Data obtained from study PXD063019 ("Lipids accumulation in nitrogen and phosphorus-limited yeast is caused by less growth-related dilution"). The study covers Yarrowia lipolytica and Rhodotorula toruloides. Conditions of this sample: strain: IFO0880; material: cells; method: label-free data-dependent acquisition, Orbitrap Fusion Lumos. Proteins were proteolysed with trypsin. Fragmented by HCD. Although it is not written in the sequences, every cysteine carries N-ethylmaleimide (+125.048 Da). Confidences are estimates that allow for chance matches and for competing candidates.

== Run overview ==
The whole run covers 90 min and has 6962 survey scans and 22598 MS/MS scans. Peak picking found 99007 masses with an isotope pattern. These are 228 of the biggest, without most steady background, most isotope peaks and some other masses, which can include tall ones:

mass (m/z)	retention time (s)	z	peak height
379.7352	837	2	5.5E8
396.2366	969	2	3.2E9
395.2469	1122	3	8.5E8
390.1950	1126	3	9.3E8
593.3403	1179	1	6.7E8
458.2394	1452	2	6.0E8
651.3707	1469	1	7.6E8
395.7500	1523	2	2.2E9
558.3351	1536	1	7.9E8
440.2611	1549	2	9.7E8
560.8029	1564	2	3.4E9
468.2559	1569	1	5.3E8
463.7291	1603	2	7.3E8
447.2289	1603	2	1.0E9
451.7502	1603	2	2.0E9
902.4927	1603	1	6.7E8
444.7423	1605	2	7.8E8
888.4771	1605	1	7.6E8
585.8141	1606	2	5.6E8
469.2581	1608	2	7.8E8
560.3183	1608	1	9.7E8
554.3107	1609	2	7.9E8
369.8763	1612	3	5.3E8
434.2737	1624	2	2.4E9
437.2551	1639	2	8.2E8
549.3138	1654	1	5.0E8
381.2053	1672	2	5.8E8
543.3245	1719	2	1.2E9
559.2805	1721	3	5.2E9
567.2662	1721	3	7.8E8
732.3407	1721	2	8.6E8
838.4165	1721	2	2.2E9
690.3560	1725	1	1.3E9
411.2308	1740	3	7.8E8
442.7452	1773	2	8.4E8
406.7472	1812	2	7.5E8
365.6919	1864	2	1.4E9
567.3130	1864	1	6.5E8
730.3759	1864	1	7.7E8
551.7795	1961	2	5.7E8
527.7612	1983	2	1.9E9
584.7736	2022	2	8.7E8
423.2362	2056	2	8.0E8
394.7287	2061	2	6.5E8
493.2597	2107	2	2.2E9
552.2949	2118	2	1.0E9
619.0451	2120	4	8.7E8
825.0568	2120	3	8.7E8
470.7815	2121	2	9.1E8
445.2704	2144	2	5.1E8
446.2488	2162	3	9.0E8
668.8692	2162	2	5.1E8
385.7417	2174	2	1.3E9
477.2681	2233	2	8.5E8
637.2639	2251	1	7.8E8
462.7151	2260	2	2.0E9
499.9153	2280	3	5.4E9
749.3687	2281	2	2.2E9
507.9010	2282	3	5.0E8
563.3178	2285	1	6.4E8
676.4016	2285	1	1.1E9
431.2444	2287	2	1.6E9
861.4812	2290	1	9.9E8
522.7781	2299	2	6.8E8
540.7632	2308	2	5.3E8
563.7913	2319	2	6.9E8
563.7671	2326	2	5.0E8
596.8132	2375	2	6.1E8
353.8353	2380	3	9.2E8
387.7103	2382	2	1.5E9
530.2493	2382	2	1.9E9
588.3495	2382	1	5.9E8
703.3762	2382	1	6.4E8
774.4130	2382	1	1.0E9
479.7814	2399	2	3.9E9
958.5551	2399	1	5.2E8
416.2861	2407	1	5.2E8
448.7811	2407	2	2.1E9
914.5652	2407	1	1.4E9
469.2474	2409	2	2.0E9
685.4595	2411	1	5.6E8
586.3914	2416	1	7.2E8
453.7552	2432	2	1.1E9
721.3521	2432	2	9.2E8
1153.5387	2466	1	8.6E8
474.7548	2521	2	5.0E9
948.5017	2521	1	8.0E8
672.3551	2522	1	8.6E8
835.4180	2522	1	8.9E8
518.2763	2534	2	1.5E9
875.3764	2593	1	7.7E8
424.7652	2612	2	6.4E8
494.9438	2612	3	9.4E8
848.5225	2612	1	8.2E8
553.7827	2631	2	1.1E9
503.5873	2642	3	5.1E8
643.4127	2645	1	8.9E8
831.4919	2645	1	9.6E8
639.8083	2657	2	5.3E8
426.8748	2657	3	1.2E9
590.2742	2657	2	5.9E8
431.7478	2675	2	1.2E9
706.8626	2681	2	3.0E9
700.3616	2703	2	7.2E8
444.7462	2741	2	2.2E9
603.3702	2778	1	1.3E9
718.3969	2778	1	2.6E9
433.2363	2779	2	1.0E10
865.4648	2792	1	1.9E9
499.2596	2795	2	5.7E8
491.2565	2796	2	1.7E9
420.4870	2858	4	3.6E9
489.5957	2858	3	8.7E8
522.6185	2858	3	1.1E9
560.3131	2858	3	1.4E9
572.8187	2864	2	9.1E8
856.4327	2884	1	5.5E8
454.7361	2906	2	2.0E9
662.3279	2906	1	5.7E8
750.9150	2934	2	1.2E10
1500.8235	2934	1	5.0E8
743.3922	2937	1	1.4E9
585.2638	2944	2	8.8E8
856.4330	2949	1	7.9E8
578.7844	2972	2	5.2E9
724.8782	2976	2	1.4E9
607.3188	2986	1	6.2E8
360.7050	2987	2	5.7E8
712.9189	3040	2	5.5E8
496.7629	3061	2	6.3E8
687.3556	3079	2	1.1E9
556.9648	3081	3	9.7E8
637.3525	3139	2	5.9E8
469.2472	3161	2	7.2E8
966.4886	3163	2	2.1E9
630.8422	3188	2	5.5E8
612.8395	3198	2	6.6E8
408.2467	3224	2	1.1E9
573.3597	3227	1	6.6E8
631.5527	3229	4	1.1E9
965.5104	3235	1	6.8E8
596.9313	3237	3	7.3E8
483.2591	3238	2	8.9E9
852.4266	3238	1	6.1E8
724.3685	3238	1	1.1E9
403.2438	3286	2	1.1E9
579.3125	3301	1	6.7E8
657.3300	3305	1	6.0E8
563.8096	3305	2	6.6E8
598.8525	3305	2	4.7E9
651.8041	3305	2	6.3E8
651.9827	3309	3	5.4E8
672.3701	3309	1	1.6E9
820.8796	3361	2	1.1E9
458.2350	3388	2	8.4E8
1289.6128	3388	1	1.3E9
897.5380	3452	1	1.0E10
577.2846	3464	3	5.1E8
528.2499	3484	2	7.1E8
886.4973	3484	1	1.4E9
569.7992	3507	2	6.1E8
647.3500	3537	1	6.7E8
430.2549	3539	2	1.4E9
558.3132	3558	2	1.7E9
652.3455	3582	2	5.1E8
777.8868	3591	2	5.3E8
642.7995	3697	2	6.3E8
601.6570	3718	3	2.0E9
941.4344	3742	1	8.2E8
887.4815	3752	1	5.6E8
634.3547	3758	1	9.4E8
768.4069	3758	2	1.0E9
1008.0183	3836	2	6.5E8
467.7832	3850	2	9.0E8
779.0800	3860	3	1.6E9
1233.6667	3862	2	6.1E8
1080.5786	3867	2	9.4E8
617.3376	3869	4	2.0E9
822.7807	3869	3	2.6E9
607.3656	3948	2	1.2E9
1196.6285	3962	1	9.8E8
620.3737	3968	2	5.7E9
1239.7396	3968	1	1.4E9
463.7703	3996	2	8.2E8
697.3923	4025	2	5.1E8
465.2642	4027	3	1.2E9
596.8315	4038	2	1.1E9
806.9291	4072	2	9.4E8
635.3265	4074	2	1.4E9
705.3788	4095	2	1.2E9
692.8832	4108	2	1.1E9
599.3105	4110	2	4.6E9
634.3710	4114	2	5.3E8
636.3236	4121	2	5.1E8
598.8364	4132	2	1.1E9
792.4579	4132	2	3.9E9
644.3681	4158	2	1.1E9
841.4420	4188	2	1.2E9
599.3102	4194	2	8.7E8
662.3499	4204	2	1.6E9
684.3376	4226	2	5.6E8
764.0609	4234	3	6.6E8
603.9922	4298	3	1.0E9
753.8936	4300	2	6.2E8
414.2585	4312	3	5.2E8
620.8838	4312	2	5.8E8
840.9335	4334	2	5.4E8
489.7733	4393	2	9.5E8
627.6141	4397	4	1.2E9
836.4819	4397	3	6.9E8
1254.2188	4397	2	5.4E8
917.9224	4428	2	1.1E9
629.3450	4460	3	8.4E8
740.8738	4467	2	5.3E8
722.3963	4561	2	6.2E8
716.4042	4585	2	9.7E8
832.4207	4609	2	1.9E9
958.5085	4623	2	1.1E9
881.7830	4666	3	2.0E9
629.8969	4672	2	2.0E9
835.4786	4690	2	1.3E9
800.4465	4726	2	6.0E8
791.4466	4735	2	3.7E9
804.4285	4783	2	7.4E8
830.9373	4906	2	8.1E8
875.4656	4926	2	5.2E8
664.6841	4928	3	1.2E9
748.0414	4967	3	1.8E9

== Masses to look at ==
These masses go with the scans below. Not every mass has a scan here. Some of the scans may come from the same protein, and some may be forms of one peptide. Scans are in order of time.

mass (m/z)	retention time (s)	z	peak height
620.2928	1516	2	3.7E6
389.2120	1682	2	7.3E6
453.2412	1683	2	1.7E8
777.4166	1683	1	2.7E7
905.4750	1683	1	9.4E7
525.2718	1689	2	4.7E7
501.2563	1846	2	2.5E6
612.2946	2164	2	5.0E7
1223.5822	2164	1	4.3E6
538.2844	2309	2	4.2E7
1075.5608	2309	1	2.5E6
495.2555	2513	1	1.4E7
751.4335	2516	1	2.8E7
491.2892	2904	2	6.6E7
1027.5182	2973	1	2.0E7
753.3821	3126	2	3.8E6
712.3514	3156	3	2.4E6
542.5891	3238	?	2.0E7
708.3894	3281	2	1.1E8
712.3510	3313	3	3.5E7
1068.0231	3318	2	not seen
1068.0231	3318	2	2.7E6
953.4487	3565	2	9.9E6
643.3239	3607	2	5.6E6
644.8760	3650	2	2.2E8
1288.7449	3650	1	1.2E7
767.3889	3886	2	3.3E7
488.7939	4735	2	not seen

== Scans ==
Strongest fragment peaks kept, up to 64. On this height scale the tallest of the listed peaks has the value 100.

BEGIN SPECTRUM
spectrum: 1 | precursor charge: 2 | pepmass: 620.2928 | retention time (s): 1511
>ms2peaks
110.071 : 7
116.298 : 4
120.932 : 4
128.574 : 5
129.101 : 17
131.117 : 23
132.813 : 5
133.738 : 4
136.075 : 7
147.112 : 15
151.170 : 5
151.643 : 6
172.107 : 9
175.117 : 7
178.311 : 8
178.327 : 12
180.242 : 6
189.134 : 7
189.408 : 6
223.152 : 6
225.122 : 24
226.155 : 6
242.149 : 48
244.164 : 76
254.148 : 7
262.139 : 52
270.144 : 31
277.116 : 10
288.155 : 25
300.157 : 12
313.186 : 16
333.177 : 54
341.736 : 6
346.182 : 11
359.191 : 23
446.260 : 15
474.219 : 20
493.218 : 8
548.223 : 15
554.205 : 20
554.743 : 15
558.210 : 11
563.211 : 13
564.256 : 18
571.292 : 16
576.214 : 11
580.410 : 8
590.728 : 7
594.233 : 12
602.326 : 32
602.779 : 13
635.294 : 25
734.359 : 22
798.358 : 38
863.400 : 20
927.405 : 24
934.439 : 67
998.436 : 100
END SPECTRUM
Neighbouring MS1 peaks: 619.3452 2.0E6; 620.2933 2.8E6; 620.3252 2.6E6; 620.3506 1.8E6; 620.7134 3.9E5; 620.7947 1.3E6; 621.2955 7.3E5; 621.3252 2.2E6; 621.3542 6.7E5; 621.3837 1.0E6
Assignments: {"136.08": "imm(Y)", "175.12": "y1", "225.12": "b2-NH3", "242.15": "b2", "313.19": "b3", "346.18": "y4", "493.22": "y5", "554.74": "y11-H2O^2", "564.26": "y6", "571.29": "y7-CH4SO", "635.29": "y7", "734.36": "y8-CH4SO", "798.36": "y8", "863.40": "y9-CH4SO", "927.41": "y9", "934.44": "y10-CH4SO", "998.44": "y10"}
Putative IDs:
1. LQAEYAAM[Oxidation]GGGR - 99%
Source protein: BY PROTMAP: gi|472584477|gb|EMS22071.1| SWIB complex BAF60b domain-containing protein [Rhodosporidium toruloides NP11] gi|647395183|emb|CDR36416.1| RHTO0S02e01838g1_1 [Rhodosporidium toruloides] (FGENESH: predicted gene_17.134, A0A0K3CSC1)

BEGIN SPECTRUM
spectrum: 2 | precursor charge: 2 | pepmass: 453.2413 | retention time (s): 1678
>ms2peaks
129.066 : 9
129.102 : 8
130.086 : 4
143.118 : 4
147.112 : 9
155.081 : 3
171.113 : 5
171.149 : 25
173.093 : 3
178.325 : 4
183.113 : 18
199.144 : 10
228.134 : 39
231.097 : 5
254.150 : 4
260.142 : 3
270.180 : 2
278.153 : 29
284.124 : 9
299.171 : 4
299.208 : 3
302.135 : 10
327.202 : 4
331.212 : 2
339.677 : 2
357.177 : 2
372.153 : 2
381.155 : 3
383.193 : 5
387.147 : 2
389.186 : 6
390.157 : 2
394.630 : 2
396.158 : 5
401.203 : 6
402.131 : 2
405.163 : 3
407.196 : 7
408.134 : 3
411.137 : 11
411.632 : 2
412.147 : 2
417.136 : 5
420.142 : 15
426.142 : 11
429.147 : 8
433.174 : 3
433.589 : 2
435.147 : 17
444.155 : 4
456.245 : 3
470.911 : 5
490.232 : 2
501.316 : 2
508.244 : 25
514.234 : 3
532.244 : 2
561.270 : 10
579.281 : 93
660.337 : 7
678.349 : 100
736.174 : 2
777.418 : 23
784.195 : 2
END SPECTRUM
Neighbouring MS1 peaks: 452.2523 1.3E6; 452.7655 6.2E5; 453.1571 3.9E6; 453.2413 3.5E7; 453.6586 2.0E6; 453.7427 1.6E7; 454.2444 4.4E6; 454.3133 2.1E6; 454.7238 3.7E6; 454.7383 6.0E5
Assignments: {"129.07": "b2", "129.10": "y1-H2O", "130.09": "y1-NH3", "143.12": "int AV-CO", "147.11": "y1", "155.08": "int AT-H2O", "171.11": "int AV", "171.15": "int VV-CO", "173.09": "int AT", "199.14": "int VV", "228.13": "b3", "231.10": "int TE", "260.14": "y2-H2O", "270.18": "int AVV", "278.15": "y2", "284.12": "int ATE-H2O", "299.21": "a4", "302.14": "int ATE", "327.20": "b4", "339.68": "y6^2", "389.19": "y3-H2O", "401.20": "int VATE", "407.20": "y3", "433.17": "int ATEM", "490.23": "y4-H2O", "508.24": "y4", "561.27": "y5-H2O", "579.28": "y5", "660.34": "y6-H2O", "678.35": "y6", "777.42": "y7"}
Putative IDs:
1. GAVVATEMK - 99%
Source protein: Eukaryotic translation initiation factor 3 subunit D (FGENESH: predicted gene_5.16, A0A0K3CDI2)

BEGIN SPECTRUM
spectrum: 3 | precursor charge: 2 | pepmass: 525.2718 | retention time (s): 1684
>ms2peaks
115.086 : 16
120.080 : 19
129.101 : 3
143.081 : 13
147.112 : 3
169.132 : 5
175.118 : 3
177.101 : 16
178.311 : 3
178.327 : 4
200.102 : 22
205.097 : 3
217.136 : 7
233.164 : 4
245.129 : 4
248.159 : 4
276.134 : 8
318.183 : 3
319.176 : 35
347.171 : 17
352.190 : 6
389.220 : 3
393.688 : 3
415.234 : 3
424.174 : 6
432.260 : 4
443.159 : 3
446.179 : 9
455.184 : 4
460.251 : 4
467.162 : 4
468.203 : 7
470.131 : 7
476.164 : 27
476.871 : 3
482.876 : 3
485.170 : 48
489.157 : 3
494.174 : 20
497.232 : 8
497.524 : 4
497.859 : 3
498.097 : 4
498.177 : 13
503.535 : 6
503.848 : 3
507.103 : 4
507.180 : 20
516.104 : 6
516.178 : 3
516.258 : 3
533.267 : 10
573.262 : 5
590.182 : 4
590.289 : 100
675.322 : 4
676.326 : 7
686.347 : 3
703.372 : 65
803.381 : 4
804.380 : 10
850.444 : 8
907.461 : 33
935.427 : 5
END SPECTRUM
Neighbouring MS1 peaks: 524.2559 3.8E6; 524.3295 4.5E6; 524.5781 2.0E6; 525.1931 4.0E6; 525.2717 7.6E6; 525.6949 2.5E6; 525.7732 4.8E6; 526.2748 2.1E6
Assignments: {"115.09": "a2", "120.08": "imm(F)", "129.10": "y1-H2O", "143.08": "b2", "147.11": "y1", "177.10": "int GF-CO", "200.10": "b3", "205.10": "int GF", "248.16": "y2", "276.13": "int AGF", "318.18": "int GFI", "319.18": "a4", "347.17": "b4", "352.19": "y7^2", "389.22": "int AGFI", "432.26": "a5", "460.25": "b5", "533.27": "y5", "573.26": "y6-NH3", "590.29": "y6", "686.35": "y7-NH3", "703.37": "y7", "850.44": "y8", "907.46": "y9"}
Putative IDs:
1. AAGFIGGNNTK - 99%
Source protein: Putative GAMM1 protein (FGENESH: predicted gene_11.247, A0A0K3CN47)

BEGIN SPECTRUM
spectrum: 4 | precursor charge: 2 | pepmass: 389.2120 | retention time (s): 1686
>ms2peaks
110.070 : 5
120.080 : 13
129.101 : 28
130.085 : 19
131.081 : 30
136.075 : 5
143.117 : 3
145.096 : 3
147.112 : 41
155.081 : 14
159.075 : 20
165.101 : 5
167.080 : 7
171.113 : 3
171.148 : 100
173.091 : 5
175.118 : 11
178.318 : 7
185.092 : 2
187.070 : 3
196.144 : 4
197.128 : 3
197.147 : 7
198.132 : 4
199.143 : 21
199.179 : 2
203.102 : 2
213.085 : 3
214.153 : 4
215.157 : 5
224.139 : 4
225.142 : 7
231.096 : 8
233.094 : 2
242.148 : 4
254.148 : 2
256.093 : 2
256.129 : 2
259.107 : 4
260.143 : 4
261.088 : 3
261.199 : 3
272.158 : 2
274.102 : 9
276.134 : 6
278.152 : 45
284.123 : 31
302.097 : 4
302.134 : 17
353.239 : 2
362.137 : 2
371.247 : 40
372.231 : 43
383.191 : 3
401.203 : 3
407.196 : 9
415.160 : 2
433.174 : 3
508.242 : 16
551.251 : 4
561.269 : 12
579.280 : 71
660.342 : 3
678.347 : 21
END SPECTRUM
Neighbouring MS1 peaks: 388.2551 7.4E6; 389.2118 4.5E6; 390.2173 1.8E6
Relative to scan 2, this peptide measures about 128.06 Da lighter. The two peak together, so the shorter may have broken off the longer in the ion source. The peaks in common include that scan's y1, y2, y3, y4, y5 and y6. Shifted by that mass: that scan's b4 to 199.14 (b2 here).
Assignments: {"129.10": "y1-H2O", "130.09": "y1-NH3", "143.12": "int VA-CO", "145.10": "int AT-CO", "147.11": "y1", "155.08": "int AT-H2O", "171.11": "int VA", "171.15": "a2", "173.09": "int AT", "199.14": "b2", "203.10": "int TE-CO", "213.09": "int TE-H2O", "231.10": "int TE", "233.09": "int EM-CO", "254.15": "int VAT-H2O", "260.14": "y2-H2O", "261.09": "int EM", "272.16": "int VAT", "278.15": "y2", "284.12": "int ATE-H2O", "302.13": "int ATE", "362.14": "int TEM", "401.20": "int VATE", "407.20": "y3", "433.17": "int ATEM", "508.24": "y4", "561.27": "y5-H2O", "579.28": "y5", "660.34": "y6-H2O", "678.35": "y6"}
Putative IDs:
1. VVATEMK - 99%
Source protein: Eukaryotic translation initiation factor 3 subunit D (FGENESH: predicted gene_5.16, A0A0K3CDI2)

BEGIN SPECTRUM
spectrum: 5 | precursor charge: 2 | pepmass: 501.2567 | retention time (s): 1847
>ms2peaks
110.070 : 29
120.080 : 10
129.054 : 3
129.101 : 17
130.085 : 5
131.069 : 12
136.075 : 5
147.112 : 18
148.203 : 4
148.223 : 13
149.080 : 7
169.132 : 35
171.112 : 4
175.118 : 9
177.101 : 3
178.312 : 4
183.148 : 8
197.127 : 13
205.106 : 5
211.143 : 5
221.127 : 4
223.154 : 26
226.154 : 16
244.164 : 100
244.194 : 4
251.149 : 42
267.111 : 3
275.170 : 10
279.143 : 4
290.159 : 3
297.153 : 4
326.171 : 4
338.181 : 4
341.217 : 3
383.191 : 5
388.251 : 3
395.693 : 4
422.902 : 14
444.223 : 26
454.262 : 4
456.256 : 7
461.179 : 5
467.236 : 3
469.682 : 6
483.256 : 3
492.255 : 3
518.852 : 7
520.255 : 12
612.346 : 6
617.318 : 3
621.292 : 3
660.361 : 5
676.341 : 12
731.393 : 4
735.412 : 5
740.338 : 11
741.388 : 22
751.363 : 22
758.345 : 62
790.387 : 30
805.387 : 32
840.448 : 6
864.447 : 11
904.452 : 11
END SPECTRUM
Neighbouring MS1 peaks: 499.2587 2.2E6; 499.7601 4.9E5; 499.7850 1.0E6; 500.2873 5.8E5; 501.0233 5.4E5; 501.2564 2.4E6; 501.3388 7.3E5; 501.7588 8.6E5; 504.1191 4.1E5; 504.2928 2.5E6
Assignments: no assignments
Putative IDs: unknown

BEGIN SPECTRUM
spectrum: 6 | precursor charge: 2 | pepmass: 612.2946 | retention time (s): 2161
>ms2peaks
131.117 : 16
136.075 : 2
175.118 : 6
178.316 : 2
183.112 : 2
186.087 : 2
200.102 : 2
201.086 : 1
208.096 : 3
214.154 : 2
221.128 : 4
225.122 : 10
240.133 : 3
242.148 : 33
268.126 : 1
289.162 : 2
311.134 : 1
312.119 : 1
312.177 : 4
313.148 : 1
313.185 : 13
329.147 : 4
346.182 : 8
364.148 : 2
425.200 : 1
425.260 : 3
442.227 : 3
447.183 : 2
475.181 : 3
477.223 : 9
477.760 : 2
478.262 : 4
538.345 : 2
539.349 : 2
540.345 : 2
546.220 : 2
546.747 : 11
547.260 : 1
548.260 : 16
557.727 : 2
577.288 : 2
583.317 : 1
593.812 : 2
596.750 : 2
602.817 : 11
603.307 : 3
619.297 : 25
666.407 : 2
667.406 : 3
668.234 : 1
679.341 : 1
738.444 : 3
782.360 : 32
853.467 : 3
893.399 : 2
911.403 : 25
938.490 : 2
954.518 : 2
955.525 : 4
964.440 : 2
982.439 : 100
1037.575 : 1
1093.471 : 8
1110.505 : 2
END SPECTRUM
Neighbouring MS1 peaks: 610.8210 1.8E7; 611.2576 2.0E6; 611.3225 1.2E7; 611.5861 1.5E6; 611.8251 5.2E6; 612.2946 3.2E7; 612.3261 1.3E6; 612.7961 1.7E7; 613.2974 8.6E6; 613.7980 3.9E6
Against scan 1, the neutral mass is about 16.00 Da lighter. Recurring here: that scan's b2, b3, y1 and y4. Shifted by that mass: scan 1's y5 to 477.22, y6 to 548.26, y7 to 619.30, y8 to 782.36, y9 to 911.40.
Assignments: {"136.08": "imm(Y)", "175.12": "y1", "200.10": "int QA", "201.09": "int AE", "214.15": "a2", "225.12": "b2-NH3", "242.15": "b2", "289.16": "y3", "311.13": "int QAE-H2O", "313.19": "b3", "329.15": "int QAE", "346.18": "y4", "364.15": "int AEY", "425.20": "b4-NH3", "442.23": "b4", "477.22": "y5", "546.75": "y11-H2O^2", "548.26": "y6", "619.30": "y7", "782.36": "y8", "893.40": "y9-H2O", "911.40": "y9", "982.44": "y10", "1093.47": "y11-NH3", "1110.51": "y11"}
Putative IDs:
1. LQAEYAAMGGGR - 99%
Source protein: BY PROTMAP: gi|472584477|gb|EMS22071.1| SWIB complex BAF60b domain-containing protein [Rhodosporidium toruloides NP11] gi|647395183|emb|CDR36416.1| RHTO0S02e01838g1_1 [Rhodosporidium toruloides] (FGENESH: predicted gene_17.134, A0A0K3CSC1)

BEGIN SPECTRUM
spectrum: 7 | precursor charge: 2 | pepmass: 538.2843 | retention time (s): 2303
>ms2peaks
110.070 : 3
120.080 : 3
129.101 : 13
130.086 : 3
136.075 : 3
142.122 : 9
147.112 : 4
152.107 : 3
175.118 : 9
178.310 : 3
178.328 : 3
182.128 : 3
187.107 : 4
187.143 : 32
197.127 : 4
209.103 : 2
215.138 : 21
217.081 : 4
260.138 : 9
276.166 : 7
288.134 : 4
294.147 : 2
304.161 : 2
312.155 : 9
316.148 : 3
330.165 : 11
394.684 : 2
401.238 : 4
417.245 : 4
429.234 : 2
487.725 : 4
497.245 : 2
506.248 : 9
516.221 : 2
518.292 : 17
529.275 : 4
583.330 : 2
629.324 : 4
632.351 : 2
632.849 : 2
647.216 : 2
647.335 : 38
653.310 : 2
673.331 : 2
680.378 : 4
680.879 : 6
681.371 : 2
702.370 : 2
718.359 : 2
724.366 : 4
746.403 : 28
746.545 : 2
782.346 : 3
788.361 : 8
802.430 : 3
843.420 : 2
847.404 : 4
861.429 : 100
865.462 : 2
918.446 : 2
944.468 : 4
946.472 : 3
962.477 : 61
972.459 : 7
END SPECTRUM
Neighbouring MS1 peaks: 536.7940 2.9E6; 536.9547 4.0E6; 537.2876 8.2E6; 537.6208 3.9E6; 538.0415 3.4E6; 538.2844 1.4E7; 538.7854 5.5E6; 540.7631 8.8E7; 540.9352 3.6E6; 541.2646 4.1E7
Assignments: {"175.12": "y1", "187.14": "a2", "197.13": "b2-H2O", "215.14": "b2", "217.08": "int TD", "304.16": "y2", "312.16": "b3-H2O", "316.15": "int TDV", "330.17": "b3", "401.24": "a4", "417.25": "y3", "429.23": "b4", "518.29": "y4", "529.28": "precursor-H2O^2", "629.32": "y5-H2O", "647.34": "y5", "746.40": "y6", "843.42": "y7-H2O", "861.43": "y7", "944.47": "y8-H2O", "962.48": "y8"}
Putative IDs:
1. ITDVETLER - 99%
Source protein: Hydantoinase B/oxoprolinase domain-containing protein (AAT19DRAFT_9536, A0A2T0A2F8)

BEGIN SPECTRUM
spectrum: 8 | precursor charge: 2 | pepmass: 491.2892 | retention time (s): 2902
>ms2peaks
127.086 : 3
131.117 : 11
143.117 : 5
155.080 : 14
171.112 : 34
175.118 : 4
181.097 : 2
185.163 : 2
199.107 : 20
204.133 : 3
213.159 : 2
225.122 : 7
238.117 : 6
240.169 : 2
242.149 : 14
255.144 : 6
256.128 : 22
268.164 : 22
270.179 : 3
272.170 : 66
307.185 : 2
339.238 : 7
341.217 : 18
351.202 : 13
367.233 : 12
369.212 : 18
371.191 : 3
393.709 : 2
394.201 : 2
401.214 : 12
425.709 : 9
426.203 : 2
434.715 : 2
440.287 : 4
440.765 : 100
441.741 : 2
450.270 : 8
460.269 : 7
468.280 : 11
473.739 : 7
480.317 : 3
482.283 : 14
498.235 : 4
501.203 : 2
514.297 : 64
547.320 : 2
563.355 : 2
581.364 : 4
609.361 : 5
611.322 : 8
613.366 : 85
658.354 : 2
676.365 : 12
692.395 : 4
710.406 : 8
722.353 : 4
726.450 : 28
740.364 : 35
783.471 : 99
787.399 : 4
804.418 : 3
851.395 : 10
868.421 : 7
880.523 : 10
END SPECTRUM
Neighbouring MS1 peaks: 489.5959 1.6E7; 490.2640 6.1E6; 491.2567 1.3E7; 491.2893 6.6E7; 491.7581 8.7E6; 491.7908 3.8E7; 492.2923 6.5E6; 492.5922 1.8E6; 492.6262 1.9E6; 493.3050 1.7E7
Assignments: {"127.09": "int PG-CO", "155.08": "int PG", "171.11": "a2", "175.12": "y1", "181.10": "b2-H2O", "185.16": "int LV-CO", "199.11": "b2", "213.16": "int LV", "238.12": "b3-H2O", "255.14": "y2-NH3", "256.13": "b3", "268.16": "int PGL", "270.18": "int GLV", "272.17": "y2", "307.19": "y5^2", "341.22": "a4", "351.20": "b4-H2O", "367.23": "int PGLV", "369.21": "b4", "401.21": "y3", "440.29": "a5", "440.77": "y8^2", "450.27": "b5-H2O", "468.28": "b5", "480.32": "int PGLVI", "482.28": "precursor-H2O^2", "514.30": "y4", "563.36": "b6-H2O", "581.36": "b6", "609.36": "int PGLVIE", "613.37": "y5", "692.40": "b7-H2O", "710.41": "b7", "726.45": "y6", "783.47": "y7", "880.52": "y8"}
Putative IDs:
1. TPGLVIEPR - 99%
Source protein: Histone deacetylase interacting domain-containing protein (AAT19DRAFT_15878, A0A2T0A540)
Another precursor seems to contribute: LQELM[Oxidation]FGK (2+), giving y2 204.13, b2 242.15, b3 371.19, y4 498.24, y5 611.32, y6 740.36, y7 868.42

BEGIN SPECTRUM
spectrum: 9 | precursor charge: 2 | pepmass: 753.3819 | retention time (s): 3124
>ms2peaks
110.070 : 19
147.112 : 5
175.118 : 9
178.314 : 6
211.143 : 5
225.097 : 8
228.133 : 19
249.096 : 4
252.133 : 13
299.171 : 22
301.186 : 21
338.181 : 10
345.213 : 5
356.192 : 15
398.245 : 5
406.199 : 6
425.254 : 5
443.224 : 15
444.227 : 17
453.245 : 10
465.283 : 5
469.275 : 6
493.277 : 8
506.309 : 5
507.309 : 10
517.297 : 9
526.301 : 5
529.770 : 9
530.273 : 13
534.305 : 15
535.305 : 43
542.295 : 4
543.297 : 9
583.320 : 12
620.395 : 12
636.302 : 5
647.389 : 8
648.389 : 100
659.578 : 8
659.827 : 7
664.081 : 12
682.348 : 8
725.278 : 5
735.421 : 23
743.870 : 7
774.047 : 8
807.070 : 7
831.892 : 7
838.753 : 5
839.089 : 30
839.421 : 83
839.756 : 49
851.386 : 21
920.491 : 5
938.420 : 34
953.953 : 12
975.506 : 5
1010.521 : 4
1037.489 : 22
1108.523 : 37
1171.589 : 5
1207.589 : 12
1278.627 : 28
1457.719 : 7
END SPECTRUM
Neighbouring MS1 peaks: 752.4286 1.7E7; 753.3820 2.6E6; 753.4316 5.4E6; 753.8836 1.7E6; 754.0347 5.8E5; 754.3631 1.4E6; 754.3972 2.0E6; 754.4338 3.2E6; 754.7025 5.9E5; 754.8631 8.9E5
Assignments: {"175.12": "y1", "228.13": "b2", "299.17": "b3", "469.28": "b5", "851.39": "y7", "938.42": "y8", "1037.49": "y9", "1108.52": "y10", "1207.59": "y11", "1278.63": "y12"}
Putative IDs:
1. VQAVAVSPESFESR - 99%
Source protein: Putative GAMM1 protein (FGENESH: predicted gene_11.247, A0A0K3CN47)

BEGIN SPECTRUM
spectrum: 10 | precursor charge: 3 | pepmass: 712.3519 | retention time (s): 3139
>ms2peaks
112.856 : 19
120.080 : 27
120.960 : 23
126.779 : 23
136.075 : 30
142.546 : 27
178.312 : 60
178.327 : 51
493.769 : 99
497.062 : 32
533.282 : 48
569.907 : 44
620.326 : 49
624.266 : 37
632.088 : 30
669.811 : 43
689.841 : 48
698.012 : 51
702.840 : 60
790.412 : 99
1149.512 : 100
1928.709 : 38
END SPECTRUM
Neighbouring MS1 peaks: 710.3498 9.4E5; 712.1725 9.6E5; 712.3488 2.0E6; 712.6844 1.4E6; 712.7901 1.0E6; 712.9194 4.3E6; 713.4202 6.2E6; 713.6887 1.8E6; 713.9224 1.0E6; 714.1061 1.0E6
Assignments: {"120.08": "b2-NH3^2", "136.08": "imm(Y)", "493.77": "y9^2", "533.28": "b4", "702.84": "y13^2", "790.41": "y7", "1149.51": "b10"}
Putative IDs:
1. VRYNPTTSDDPVMQELAAK - 60%
2. none of these - 40%
Source protein: Eukaryotic translation initiation factor 3 subunit D (FGENESH: predicted gene_5.16, A0A0K3CDI2), if the peptide is right

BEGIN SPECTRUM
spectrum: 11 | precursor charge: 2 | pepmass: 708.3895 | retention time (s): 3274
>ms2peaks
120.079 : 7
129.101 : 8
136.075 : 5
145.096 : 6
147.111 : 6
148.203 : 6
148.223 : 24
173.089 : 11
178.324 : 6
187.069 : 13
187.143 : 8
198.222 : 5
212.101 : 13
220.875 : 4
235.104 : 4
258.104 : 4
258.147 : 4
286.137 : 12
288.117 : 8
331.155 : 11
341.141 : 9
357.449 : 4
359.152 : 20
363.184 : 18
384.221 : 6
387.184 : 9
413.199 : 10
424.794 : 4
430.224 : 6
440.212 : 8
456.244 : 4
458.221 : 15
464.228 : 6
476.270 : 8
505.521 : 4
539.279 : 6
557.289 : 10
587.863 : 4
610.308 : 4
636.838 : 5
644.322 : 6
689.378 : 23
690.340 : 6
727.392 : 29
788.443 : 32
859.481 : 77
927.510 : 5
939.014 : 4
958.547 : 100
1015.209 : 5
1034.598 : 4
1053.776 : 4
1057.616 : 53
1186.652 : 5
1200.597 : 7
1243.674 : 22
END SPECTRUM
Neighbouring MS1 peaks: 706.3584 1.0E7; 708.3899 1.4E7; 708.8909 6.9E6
Assignments: {"129.10": "y1-H2O", "145.10": "a2", "147.11": "y1", "173.09": "b2", "187.07": "int GE", "212.10": "b3-H2O", "286.14": "int GEV", "288.12": "int TGE", "331.16": "a4", "341.14": "b4-H2O", "359.15": "b4", "363.18": "y3", "384.22": "int VAVN", "387.18": "int TGEV", "430.22": "a5", "440.21": "b5-H2O", "458.22": "b5", "476.27": "y4", "539.28": "b6-H2O", "557.29": "b6", "610.31": "b7-H2O", "689.38": "y6", "727.39": "b8", "788.44": "y7", "859.48": "y8", "958.55": "y9", "1057.62": "y10", "1186.65": "y11", "1243.67": "y12"}
Putative IDs:
1. ATGEVVAVNVISEK - 99%
Source protein: 60S ribosomal protein L20 (FGENESH: predicted gene_13.173, A0A061BNJ5)

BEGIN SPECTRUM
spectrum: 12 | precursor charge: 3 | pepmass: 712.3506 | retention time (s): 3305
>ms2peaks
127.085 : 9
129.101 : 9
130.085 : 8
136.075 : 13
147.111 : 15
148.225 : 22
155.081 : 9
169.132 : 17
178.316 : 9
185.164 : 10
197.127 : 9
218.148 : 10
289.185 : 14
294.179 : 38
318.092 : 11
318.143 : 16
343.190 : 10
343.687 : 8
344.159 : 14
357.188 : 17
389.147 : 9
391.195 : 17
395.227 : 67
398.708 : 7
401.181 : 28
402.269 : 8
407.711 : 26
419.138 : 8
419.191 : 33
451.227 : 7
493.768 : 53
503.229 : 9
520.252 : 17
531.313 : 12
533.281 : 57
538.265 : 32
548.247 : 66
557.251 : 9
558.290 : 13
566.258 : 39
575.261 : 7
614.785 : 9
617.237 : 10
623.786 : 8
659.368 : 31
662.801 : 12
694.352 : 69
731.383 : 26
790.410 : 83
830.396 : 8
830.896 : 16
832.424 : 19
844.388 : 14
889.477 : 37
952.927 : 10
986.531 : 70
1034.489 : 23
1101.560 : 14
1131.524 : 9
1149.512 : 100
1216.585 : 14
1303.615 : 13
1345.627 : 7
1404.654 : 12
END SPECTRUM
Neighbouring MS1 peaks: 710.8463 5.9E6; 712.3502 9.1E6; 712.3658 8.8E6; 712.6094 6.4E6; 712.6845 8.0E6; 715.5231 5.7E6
Assignments: {"129.10": "y1-H2O", "130.09": "y1-NH3", "136.08": "imm(Y)", "147.11": "y1", "169.13": "int PV-CO", "197.13": "int PV", "218.15": "y2", "289.19": "y3", "318.09": "int SDD", "357.19": "b6-H2O^2", "389.15": "int MQE", "402.27": "y4", "407.71": "b7-H2O^2", "419.14": "int TSDD", "451.23": "b8-H2O^2", "493.77": "y9^2", "531.31": "y5", "533.28": "b4", "566.26": "b10-H2O^2", "575.26": "b10^2", "614.79": "b11-H2O^2", "617.24": "int PTTSDD", "623.79": "b11^2", "659.37": "y6", "731.38": "b6", "790.41": "y7", "832.42": "b7", "889.48": "y8", "986.53": "y9", "1034.49": "b9", "1101.56": "y10", "1149.51": "b10", "1216.59": "y11", "1303.62": "y12", "1345.63": "b12", "1404.65": "y13"}
Putative IDs:
1. VRYNPTTSDDPVMQELAAK - 99%
Source protein: Eukaryotic translation initiation factor 3 subunit D (FGENESH: predicted gene_5.16, A0A0K3CDI2)

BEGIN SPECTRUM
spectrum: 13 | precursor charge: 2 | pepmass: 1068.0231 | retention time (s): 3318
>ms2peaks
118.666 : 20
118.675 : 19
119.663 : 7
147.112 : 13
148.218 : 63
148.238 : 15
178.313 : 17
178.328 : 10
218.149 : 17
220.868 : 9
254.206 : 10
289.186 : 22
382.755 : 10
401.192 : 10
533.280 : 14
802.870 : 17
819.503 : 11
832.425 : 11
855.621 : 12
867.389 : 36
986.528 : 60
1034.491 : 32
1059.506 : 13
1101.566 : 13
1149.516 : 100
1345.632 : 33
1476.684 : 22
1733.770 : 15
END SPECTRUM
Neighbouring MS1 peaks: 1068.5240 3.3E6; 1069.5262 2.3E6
Same neutral mass as scan 12, in a different charge state and at about the same time. Shared peaks include that scan's b7, b9, b10, b12, y1, y2, y3 and y9.
Assignments: {"147.11": "y1", "218.15": "y2", "289.19": "y3", "533.28": "b4", "802.87": "b14^2", "832.43": "b7", "867.39": "b15^2", "986.53": "y9", "1034.49": "b9", "1059.51": "precursor-NH3^2", "1149.52": "b10", "1345.63": "b12", "1476.68": "b13", "1733.77": "b15"}
Putative IDs:
1. VRYNPTTSDDPVMQELAAK - 99%
Source protein: Eukaryotic translation initiation factor 3 subunit D (FGENESH: predicted gene_5.16, A0A0K3CDI2)

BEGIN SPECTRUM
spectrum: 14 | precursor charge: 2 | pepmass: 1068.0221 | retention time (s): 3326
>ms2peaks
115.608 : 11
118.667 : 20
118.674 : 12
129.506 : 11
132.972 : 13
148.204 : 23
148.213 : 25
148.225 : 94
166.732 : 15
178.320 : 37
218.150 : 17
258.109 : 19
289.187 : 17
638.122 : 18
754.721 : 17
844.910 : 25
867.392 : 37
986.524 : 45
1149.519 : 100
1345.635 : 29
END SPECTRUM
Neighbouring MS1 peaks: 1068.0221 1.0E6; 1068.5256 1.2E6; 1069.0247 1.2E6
Same neutral mass as scan 12, at another charge and at about the same time. Shared peaks include that scan's b10, b12, y2, y3 and y9.
Assignments: {"218.15": "y2", "258.11": "int QE", "289.19": "y3", "867.39": "b15^2", "986.52": "y9", "1149.52": "b10", "1345.64": "b12"}
Putative IDs:
1. VRYNPTTSDDPVMQELAAK - 90%
Source protein: Eukaryotic translation initiation factor 3 subunit D (FGENESH: predicted gene_5.16, A0A0K3CDI2)

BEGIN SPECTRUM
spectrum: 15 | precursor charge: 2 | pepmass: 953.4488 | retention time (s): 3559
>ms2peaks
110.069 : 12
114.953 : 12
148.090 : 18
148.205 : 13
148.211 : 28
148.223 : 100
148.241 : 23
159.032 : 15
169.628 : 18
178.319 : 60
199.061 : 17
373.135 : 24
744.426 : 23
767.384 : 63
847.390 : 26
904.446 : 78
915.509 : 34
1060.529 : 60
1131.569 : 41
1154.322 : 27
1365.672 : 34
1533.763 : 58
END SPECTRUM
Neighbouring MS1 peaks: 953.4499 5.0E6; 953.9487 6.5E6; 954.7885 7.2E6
Assignments: {"373.14": "b3", "767.38": "y17^2", "904.45": "y10", "1060.53": "y12", "1131.57": "y13", "1365.67": "y15", "1533.76": "y17"}
Putative IDs:
1. DEQPASFAGVGAGLGDTASR - 90%
Source protein: FGENESH: predicted gene_8.422 protein (FGENESH: predicted gene_8.422, A0A0K3CNF1)

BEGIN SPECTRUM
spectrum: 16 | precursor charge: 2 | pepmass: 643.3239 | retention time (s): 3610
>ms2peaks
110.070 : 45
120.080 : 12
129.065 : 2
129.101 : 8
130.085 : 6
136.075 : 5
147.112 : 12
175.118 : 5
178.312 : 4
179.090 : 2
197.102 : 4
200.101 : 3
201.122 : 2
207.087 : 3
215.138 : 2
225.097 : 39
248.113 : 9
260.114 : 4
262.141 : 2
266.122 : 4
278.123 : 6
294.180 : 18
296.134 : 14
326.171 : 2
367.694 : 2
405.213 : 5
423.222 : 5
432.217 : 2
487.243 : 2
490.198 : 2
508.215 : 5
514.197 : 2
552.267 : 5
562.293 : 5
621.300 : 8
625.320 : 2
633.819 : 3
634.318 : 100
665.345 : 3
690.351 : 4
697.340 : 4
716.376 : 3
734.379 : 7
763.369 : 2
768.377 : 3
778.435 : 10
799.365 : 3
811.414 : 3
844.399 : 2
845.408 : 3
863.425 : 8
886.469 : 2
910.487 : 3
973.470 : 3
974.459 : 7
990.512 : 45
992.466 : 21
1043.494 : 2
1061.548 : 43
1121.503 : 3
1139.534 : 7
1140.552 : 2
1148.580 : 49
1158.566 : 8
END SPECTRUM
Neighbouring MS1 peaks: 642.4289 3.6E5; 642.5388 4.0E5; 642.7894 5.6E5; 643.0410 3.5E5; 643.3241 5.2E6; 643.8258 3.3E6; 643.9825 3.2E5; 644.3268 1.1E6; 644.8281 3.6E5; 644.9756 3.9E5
Assignments: {"110.07": "imm(H)", "120.08": "imm(F)", "129.10": "y1-H2O", "130.09": "y1-NH3", "147.11": "y1", "197.10": "a2", "207.09": "b2-H2O", "225.10": "b2", "278.12": "b3-H2O", "294.18": "y2", "296.13": "b3", "326.17": "int PDL", "367.69": "b7^2", "405.21": "y3-H2O", "423.22": "y3", "432.22": "b8^2", "487.24": "y8-NH3^2", "490.20": "b5-H2O", "508.22": "b5", "552.27": "y4", "621.30": "b6", "634.32": "precursor-H2O^2", "665.35": "y5", "697.34": "int PDLLEE", "716.38": "b7-H2O", "734.38": "b7", "778.44": "y6", "845.41": "b8-H2O", "863.43": "b8", "973.47": "y8-NH3", "974.46": "b9-H2O", "990.51": "y8", "992.47": "b9", "1061.55": "y9", "1139.53": "b10", "1148.58": "y10"}
Putative IDs:
1. HSAPDLLEEFK - 99%
Source protein: Histone deacetylase interacting domain-containing protein (AAT19DRAFT_15878, A0A2T0A540)

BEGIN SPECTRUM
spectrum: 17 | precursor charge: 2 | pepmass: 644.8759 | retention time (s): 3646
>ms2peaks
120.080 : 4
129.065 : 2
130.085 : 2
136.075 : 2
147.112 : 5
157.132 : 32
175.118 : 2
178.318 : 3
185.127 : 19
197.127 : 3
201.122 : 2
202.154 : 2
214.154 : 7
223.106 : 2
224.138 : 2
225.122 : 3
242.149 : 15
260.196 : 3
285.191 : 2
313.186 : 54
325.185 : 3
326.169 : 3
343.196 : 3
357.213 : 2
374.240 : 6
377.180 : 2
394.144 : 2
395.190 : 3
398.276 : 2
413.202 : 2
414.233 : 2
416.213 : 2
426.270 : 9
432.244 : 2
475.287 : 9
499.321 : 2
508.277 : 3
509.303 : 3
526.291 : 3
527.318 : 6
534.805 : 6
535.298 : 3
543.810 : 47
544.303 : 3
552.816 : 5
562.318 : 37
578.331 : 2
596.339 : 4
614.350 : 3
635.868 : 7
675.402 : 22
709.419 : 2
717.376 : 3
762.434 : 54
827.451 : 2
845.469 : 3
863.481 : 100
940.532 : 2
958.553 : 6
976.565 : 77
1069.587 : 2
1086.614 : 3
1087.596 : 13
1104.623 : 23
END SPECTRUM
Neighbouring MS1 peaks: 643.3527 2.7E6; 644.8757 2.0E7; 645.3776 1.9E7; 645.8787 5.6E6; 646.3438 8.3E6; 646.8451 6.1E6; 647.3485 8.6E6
Assignments: {"130.09": "y1-NH3", "147.11": "y1", "157.13": "a2", "185.13": "b2", "201.12": "int SI", "214.15": "int LQ-CO", "242.15": "int LQ", "260.20": "y2", "285.19": "a3", "313.19": "b3", "325.19": "int QLT-H2O", "343.20": "int QLT", "357.21": "y3-NH3", "374.24": "y3", "398.28": "a4", "416.21": "int ISTN", "426.27": "b4", "432.24": "y8^2", "475.29": "y4", "499.32": "a5", "509.30": "b5-H2O", "527.32": "b5", "543.81": "y10-H2O^2", "544.30": "y5-H2O", "552.82": "y10^2", "562.32": "y5", "596.34": "b6-H2O", "614.35": "b6", "635.87": "precursor-H2O^2", "675.40": "y6", "709.42": "b7-H2O", "762.43": "y7", "845.47": "y8-H2O", "863.48": "y8", "958.55": "y9-H2O", "976.57": "y9", "1086.61": "y10-H2O", "1087.60": "y10-NH3", "1104.62": "y10"}
Putative IDs:
1. ALQLTSISTNIK - 99%
Source protein: Hydantoinase B/oxoprolinase domain-containing protein (AAT19DRAFT_9536, A0A2T0A2F8)

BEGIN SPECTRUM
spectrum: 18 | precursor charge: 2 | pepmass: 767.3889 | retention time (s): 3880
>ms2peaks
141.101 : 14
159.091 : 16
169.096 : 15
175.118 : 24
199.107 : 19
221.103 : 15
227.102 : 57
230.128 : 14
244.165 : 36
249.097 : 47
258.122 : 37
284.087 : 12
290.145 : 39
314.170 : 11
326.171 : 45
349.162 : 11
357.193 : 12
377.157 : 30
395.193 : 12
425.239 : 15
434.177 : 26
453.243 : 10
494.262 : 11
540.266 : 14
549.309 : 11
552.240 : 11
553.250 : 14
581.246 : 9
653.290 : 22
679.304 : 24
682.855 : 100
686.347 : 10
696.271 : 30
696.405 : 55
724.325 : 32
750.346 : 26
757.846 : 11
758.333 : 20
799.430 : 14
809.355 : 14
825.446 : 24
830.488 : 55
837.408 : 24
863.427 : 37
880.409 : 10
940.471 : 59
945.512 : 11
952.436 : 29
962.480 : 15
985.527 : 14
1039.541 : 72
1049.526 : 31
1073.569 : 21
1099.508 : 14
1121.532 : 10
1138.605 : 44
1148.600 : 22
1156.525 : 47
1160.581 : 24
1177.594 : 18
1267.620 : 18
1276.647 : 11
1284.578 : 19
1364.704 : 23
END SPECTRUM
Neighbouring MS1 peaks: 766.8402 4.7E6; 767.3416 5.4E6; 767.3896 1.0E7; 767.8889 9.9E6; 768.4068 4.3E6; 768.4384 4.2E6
Assignments: {"159.09": "imm(W)", "230.13": "a2", "258.12": "b2", "357.19": "b3", "679.30": "y6", "686.35": "y7-CH4SO", "750.35": "y7", "799.43": "y8-CH4SO", "863.43": "y8", "962.48": "y9", "985.53": "y10-CH4SO", "1049.53": "y10", "1160.58": "y11-NH3", "1177.59": "y11", "1276.65": "y12"}
Putative IDs:
1. WAVQSVLAGAEQM[Oxidation]K - 99%
Source protein: Eukaryotic translation initiation factor 3 subunit D (FGENESH: predicted gene_5.16, A0A0K3CDI2)

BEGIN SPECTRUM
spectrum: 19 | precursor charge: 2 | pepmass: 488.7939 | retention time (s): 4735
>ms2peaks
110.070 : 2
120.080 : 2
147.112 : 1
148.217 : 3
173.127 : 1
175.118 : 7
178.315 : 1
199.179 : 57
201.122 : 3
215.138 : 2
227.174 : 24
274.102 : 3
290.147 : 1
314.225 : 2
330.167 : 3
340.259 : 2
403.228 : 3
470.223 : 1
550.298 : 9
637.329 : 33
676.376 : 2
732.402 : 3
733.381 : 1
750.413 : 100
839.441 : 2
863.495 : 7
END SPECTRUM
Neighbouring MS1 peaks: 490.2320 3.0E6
Assignments: {"120.08": "imm(F)", "173.13": "int LS-CO", "175.12": "y1", "199.18": "a2", "201.12": "int LS", "227.17": "b2", "290.15": "y2", "340.26": "b3", "403.23": "y3", "550.30": "y4", "637.33": "y5", "732.40": "y6-H2O", "733.38": "y6-NH3", "750.41": "y6", "863.50": "y7"}
Putative IDs:
1. LLLSFLDR - 50%
2. LILSFLDR - 50%
Source protein: Histone deacetylase interacting domain-containing protein (AAT19DRAFT_15878, A0A2T0A540)

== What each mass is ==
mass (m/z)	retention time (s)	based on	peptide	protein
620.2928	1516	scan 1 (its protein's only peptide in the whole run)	LQAEYAAM[Oxidation]GGGR	BY PROTMAP: gi|472584477|gb|EMS22071.1| SWIB complex BAF60b domain-containing protein [Rhodosporidium toruloides NP11] gi|647395183|emb|CDR36416.1| RHTO0S02e01838g1_1 [Rhodosporidium toruloides] (A0A0K3CSC1) (rests on one peptide)
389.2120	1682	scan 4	VVATEMK	Eukaryotic translation initiation factor 3 subunit D (A0A0K3CDI2)
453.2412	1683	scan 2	GAVVATEMK	Eukaryotic translation initiation factor 3 subunit D (A0A0K3CDI2)
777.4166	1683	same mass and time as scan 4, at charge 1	VVATEMK	Eukaryotic translation initiation factor 3 subunit D (A0A0K3CDI2)
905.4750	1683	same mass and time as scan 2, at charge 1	GAVVATEMK	Eukaryotic translation initiation factor 3 subunit D (A0A0K3CDI2)
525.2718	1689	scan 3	AAGFIGGNNTK	Putative GAMM1 protein (A0A0K3CN47)
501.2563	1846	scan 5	unknown	-
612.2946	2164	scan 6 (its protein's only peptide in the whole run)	LQAEYAAMGGGR	BY PROTMAP: gi|472584477|gb|EMS22071.1| SWIB complex BAF60b domain-containing protein [Rhodosporidium toruloides NP11] gi|647395183|emb|CDR36416.1| RHTO0S02e01838g1_1 [Rhodosporidium toruloides] (A0A0K3CSC1) (rests on one peptide)
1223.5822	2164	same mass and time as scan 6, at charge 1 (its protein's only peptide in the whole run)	LQAEYAAMGGGR	BY PROTMAP: gi|472584477|gb|EMS22071.1| SWIB complex BAF60b domain-containing protein [Rhodosporidium toruloides NP11] gi|647395183|emb|CDR36416.1| RHTO0S02e01838g1_1 [Rhodosporidium toruloides] (A0A0K3CSC1) (rests on one peptide)
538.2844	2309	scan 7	ITDVETLER	Hydantoinase B/oxoprolinase domain-containing protein (A0A2T0A2F8)
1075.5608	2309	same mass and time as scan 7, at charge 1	ITDVETLER	Hydantoinase B/oxoprolinase domain-containing protein (A0A2T0A2F8)
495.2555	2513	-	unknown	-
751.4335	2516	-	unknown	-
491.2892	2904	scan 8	TPGLVIEPR	Histone deacetylase interacting domain-containing protein (A0A2T0A540)
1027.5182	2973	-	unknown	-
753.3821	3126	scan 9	VQAVAVSPESFESR	Putative GAMM1 protein (A0A0K3CN47)
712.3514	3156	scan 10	VRYNPTTSDDPVMQELAAK (uncertain)	Eukaryotic translation initiation factor 3 subunit D (A0A0K3CDI2), if the peptide is right
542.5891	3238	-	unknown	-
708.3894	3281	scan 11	ATGEVVAVNVISEK	60S ribosomal protein L20 (A0A061BNJ5)
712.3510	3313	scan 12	VRYNPTTSDDPVMQELAAK	Eukaryotic translation initiation factor 3 subunit D (A0A0K3CDI2)
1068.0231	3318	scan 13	VRYNPTTSDDPVMQELAAK	Eukaryotic translation initiation factor 3 subunit D (A0A0K3CDI2)
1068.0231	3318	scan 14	VRYNPTTSDDPVMQELAAK	Eukaryotic translation initiation factor 3 subunit D (A0A0K3CDI2)
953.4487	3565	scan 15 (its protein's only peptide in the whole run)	DEQPASFAGVGAGLGDTASR	FGENESH: predicted gene_8.422 protein (A0A0K3CNF1) (rests on one peptide)
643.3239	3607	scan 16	HSAPDLLEEFK	Histone deacetylase interacting domain-containing protein (A0A2T0A540)
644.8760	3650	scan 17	ALQLTSISTNIK	Hydantoinase B/oxoprolinase domain-containing protein (A0A2T0A2F8)
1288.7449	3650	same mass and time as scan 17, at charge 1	ALQLTSISTNIK	Hydantoinase B/oxoprolinase domain-containing protein (A0A2T0A2F8)
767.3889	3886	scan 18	WAVQSVLAGAEQM[Oxidation]K	Eukaryotic translation initiation factor 3 subunit D (A0A0K3CDI2)
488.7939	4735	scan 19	LLLSFLDR (I or L uncertain)	Histone deacetylase interacting domain-containing protein (A0A2T0A540)

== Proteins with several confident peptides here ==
- Scans 2, 4, 12, 13, 14 and 18: 4 peptides of Eukaryotic translation initiation factor 3 subunit D (FGENESH: predicted gene_5.16, A0A0K3CDI2). These scans cover residues 267-285, 473-481 and 490-503 of its 605 residues. Scan 10 may belong here too.
- Scans 3 and 9: 2 peptides of Putative GAMM1 protein (FGENESH: predicted gene_11.247, A0A0K3CN47). These scans cover residues 272-285 and 314-324 of its 337 residues.
- Scans 7 and 17: 2 peptides of Hydantoinase B/oxoprolinase domain-containing protein (AAT19DRAFT_9536, A0A2T0A2F8). These scans cover residues 28-39 and 423-431 of its 584 residues.
- Scans 8, 16 and 19: 3 peptides of Histone deacetylase interacting domain-containing protein (AAT19DRAFT_15878, A0A2T0A540). These scans cover residues 294-304, 847-854 and 1308-1316 of its 1481 residues.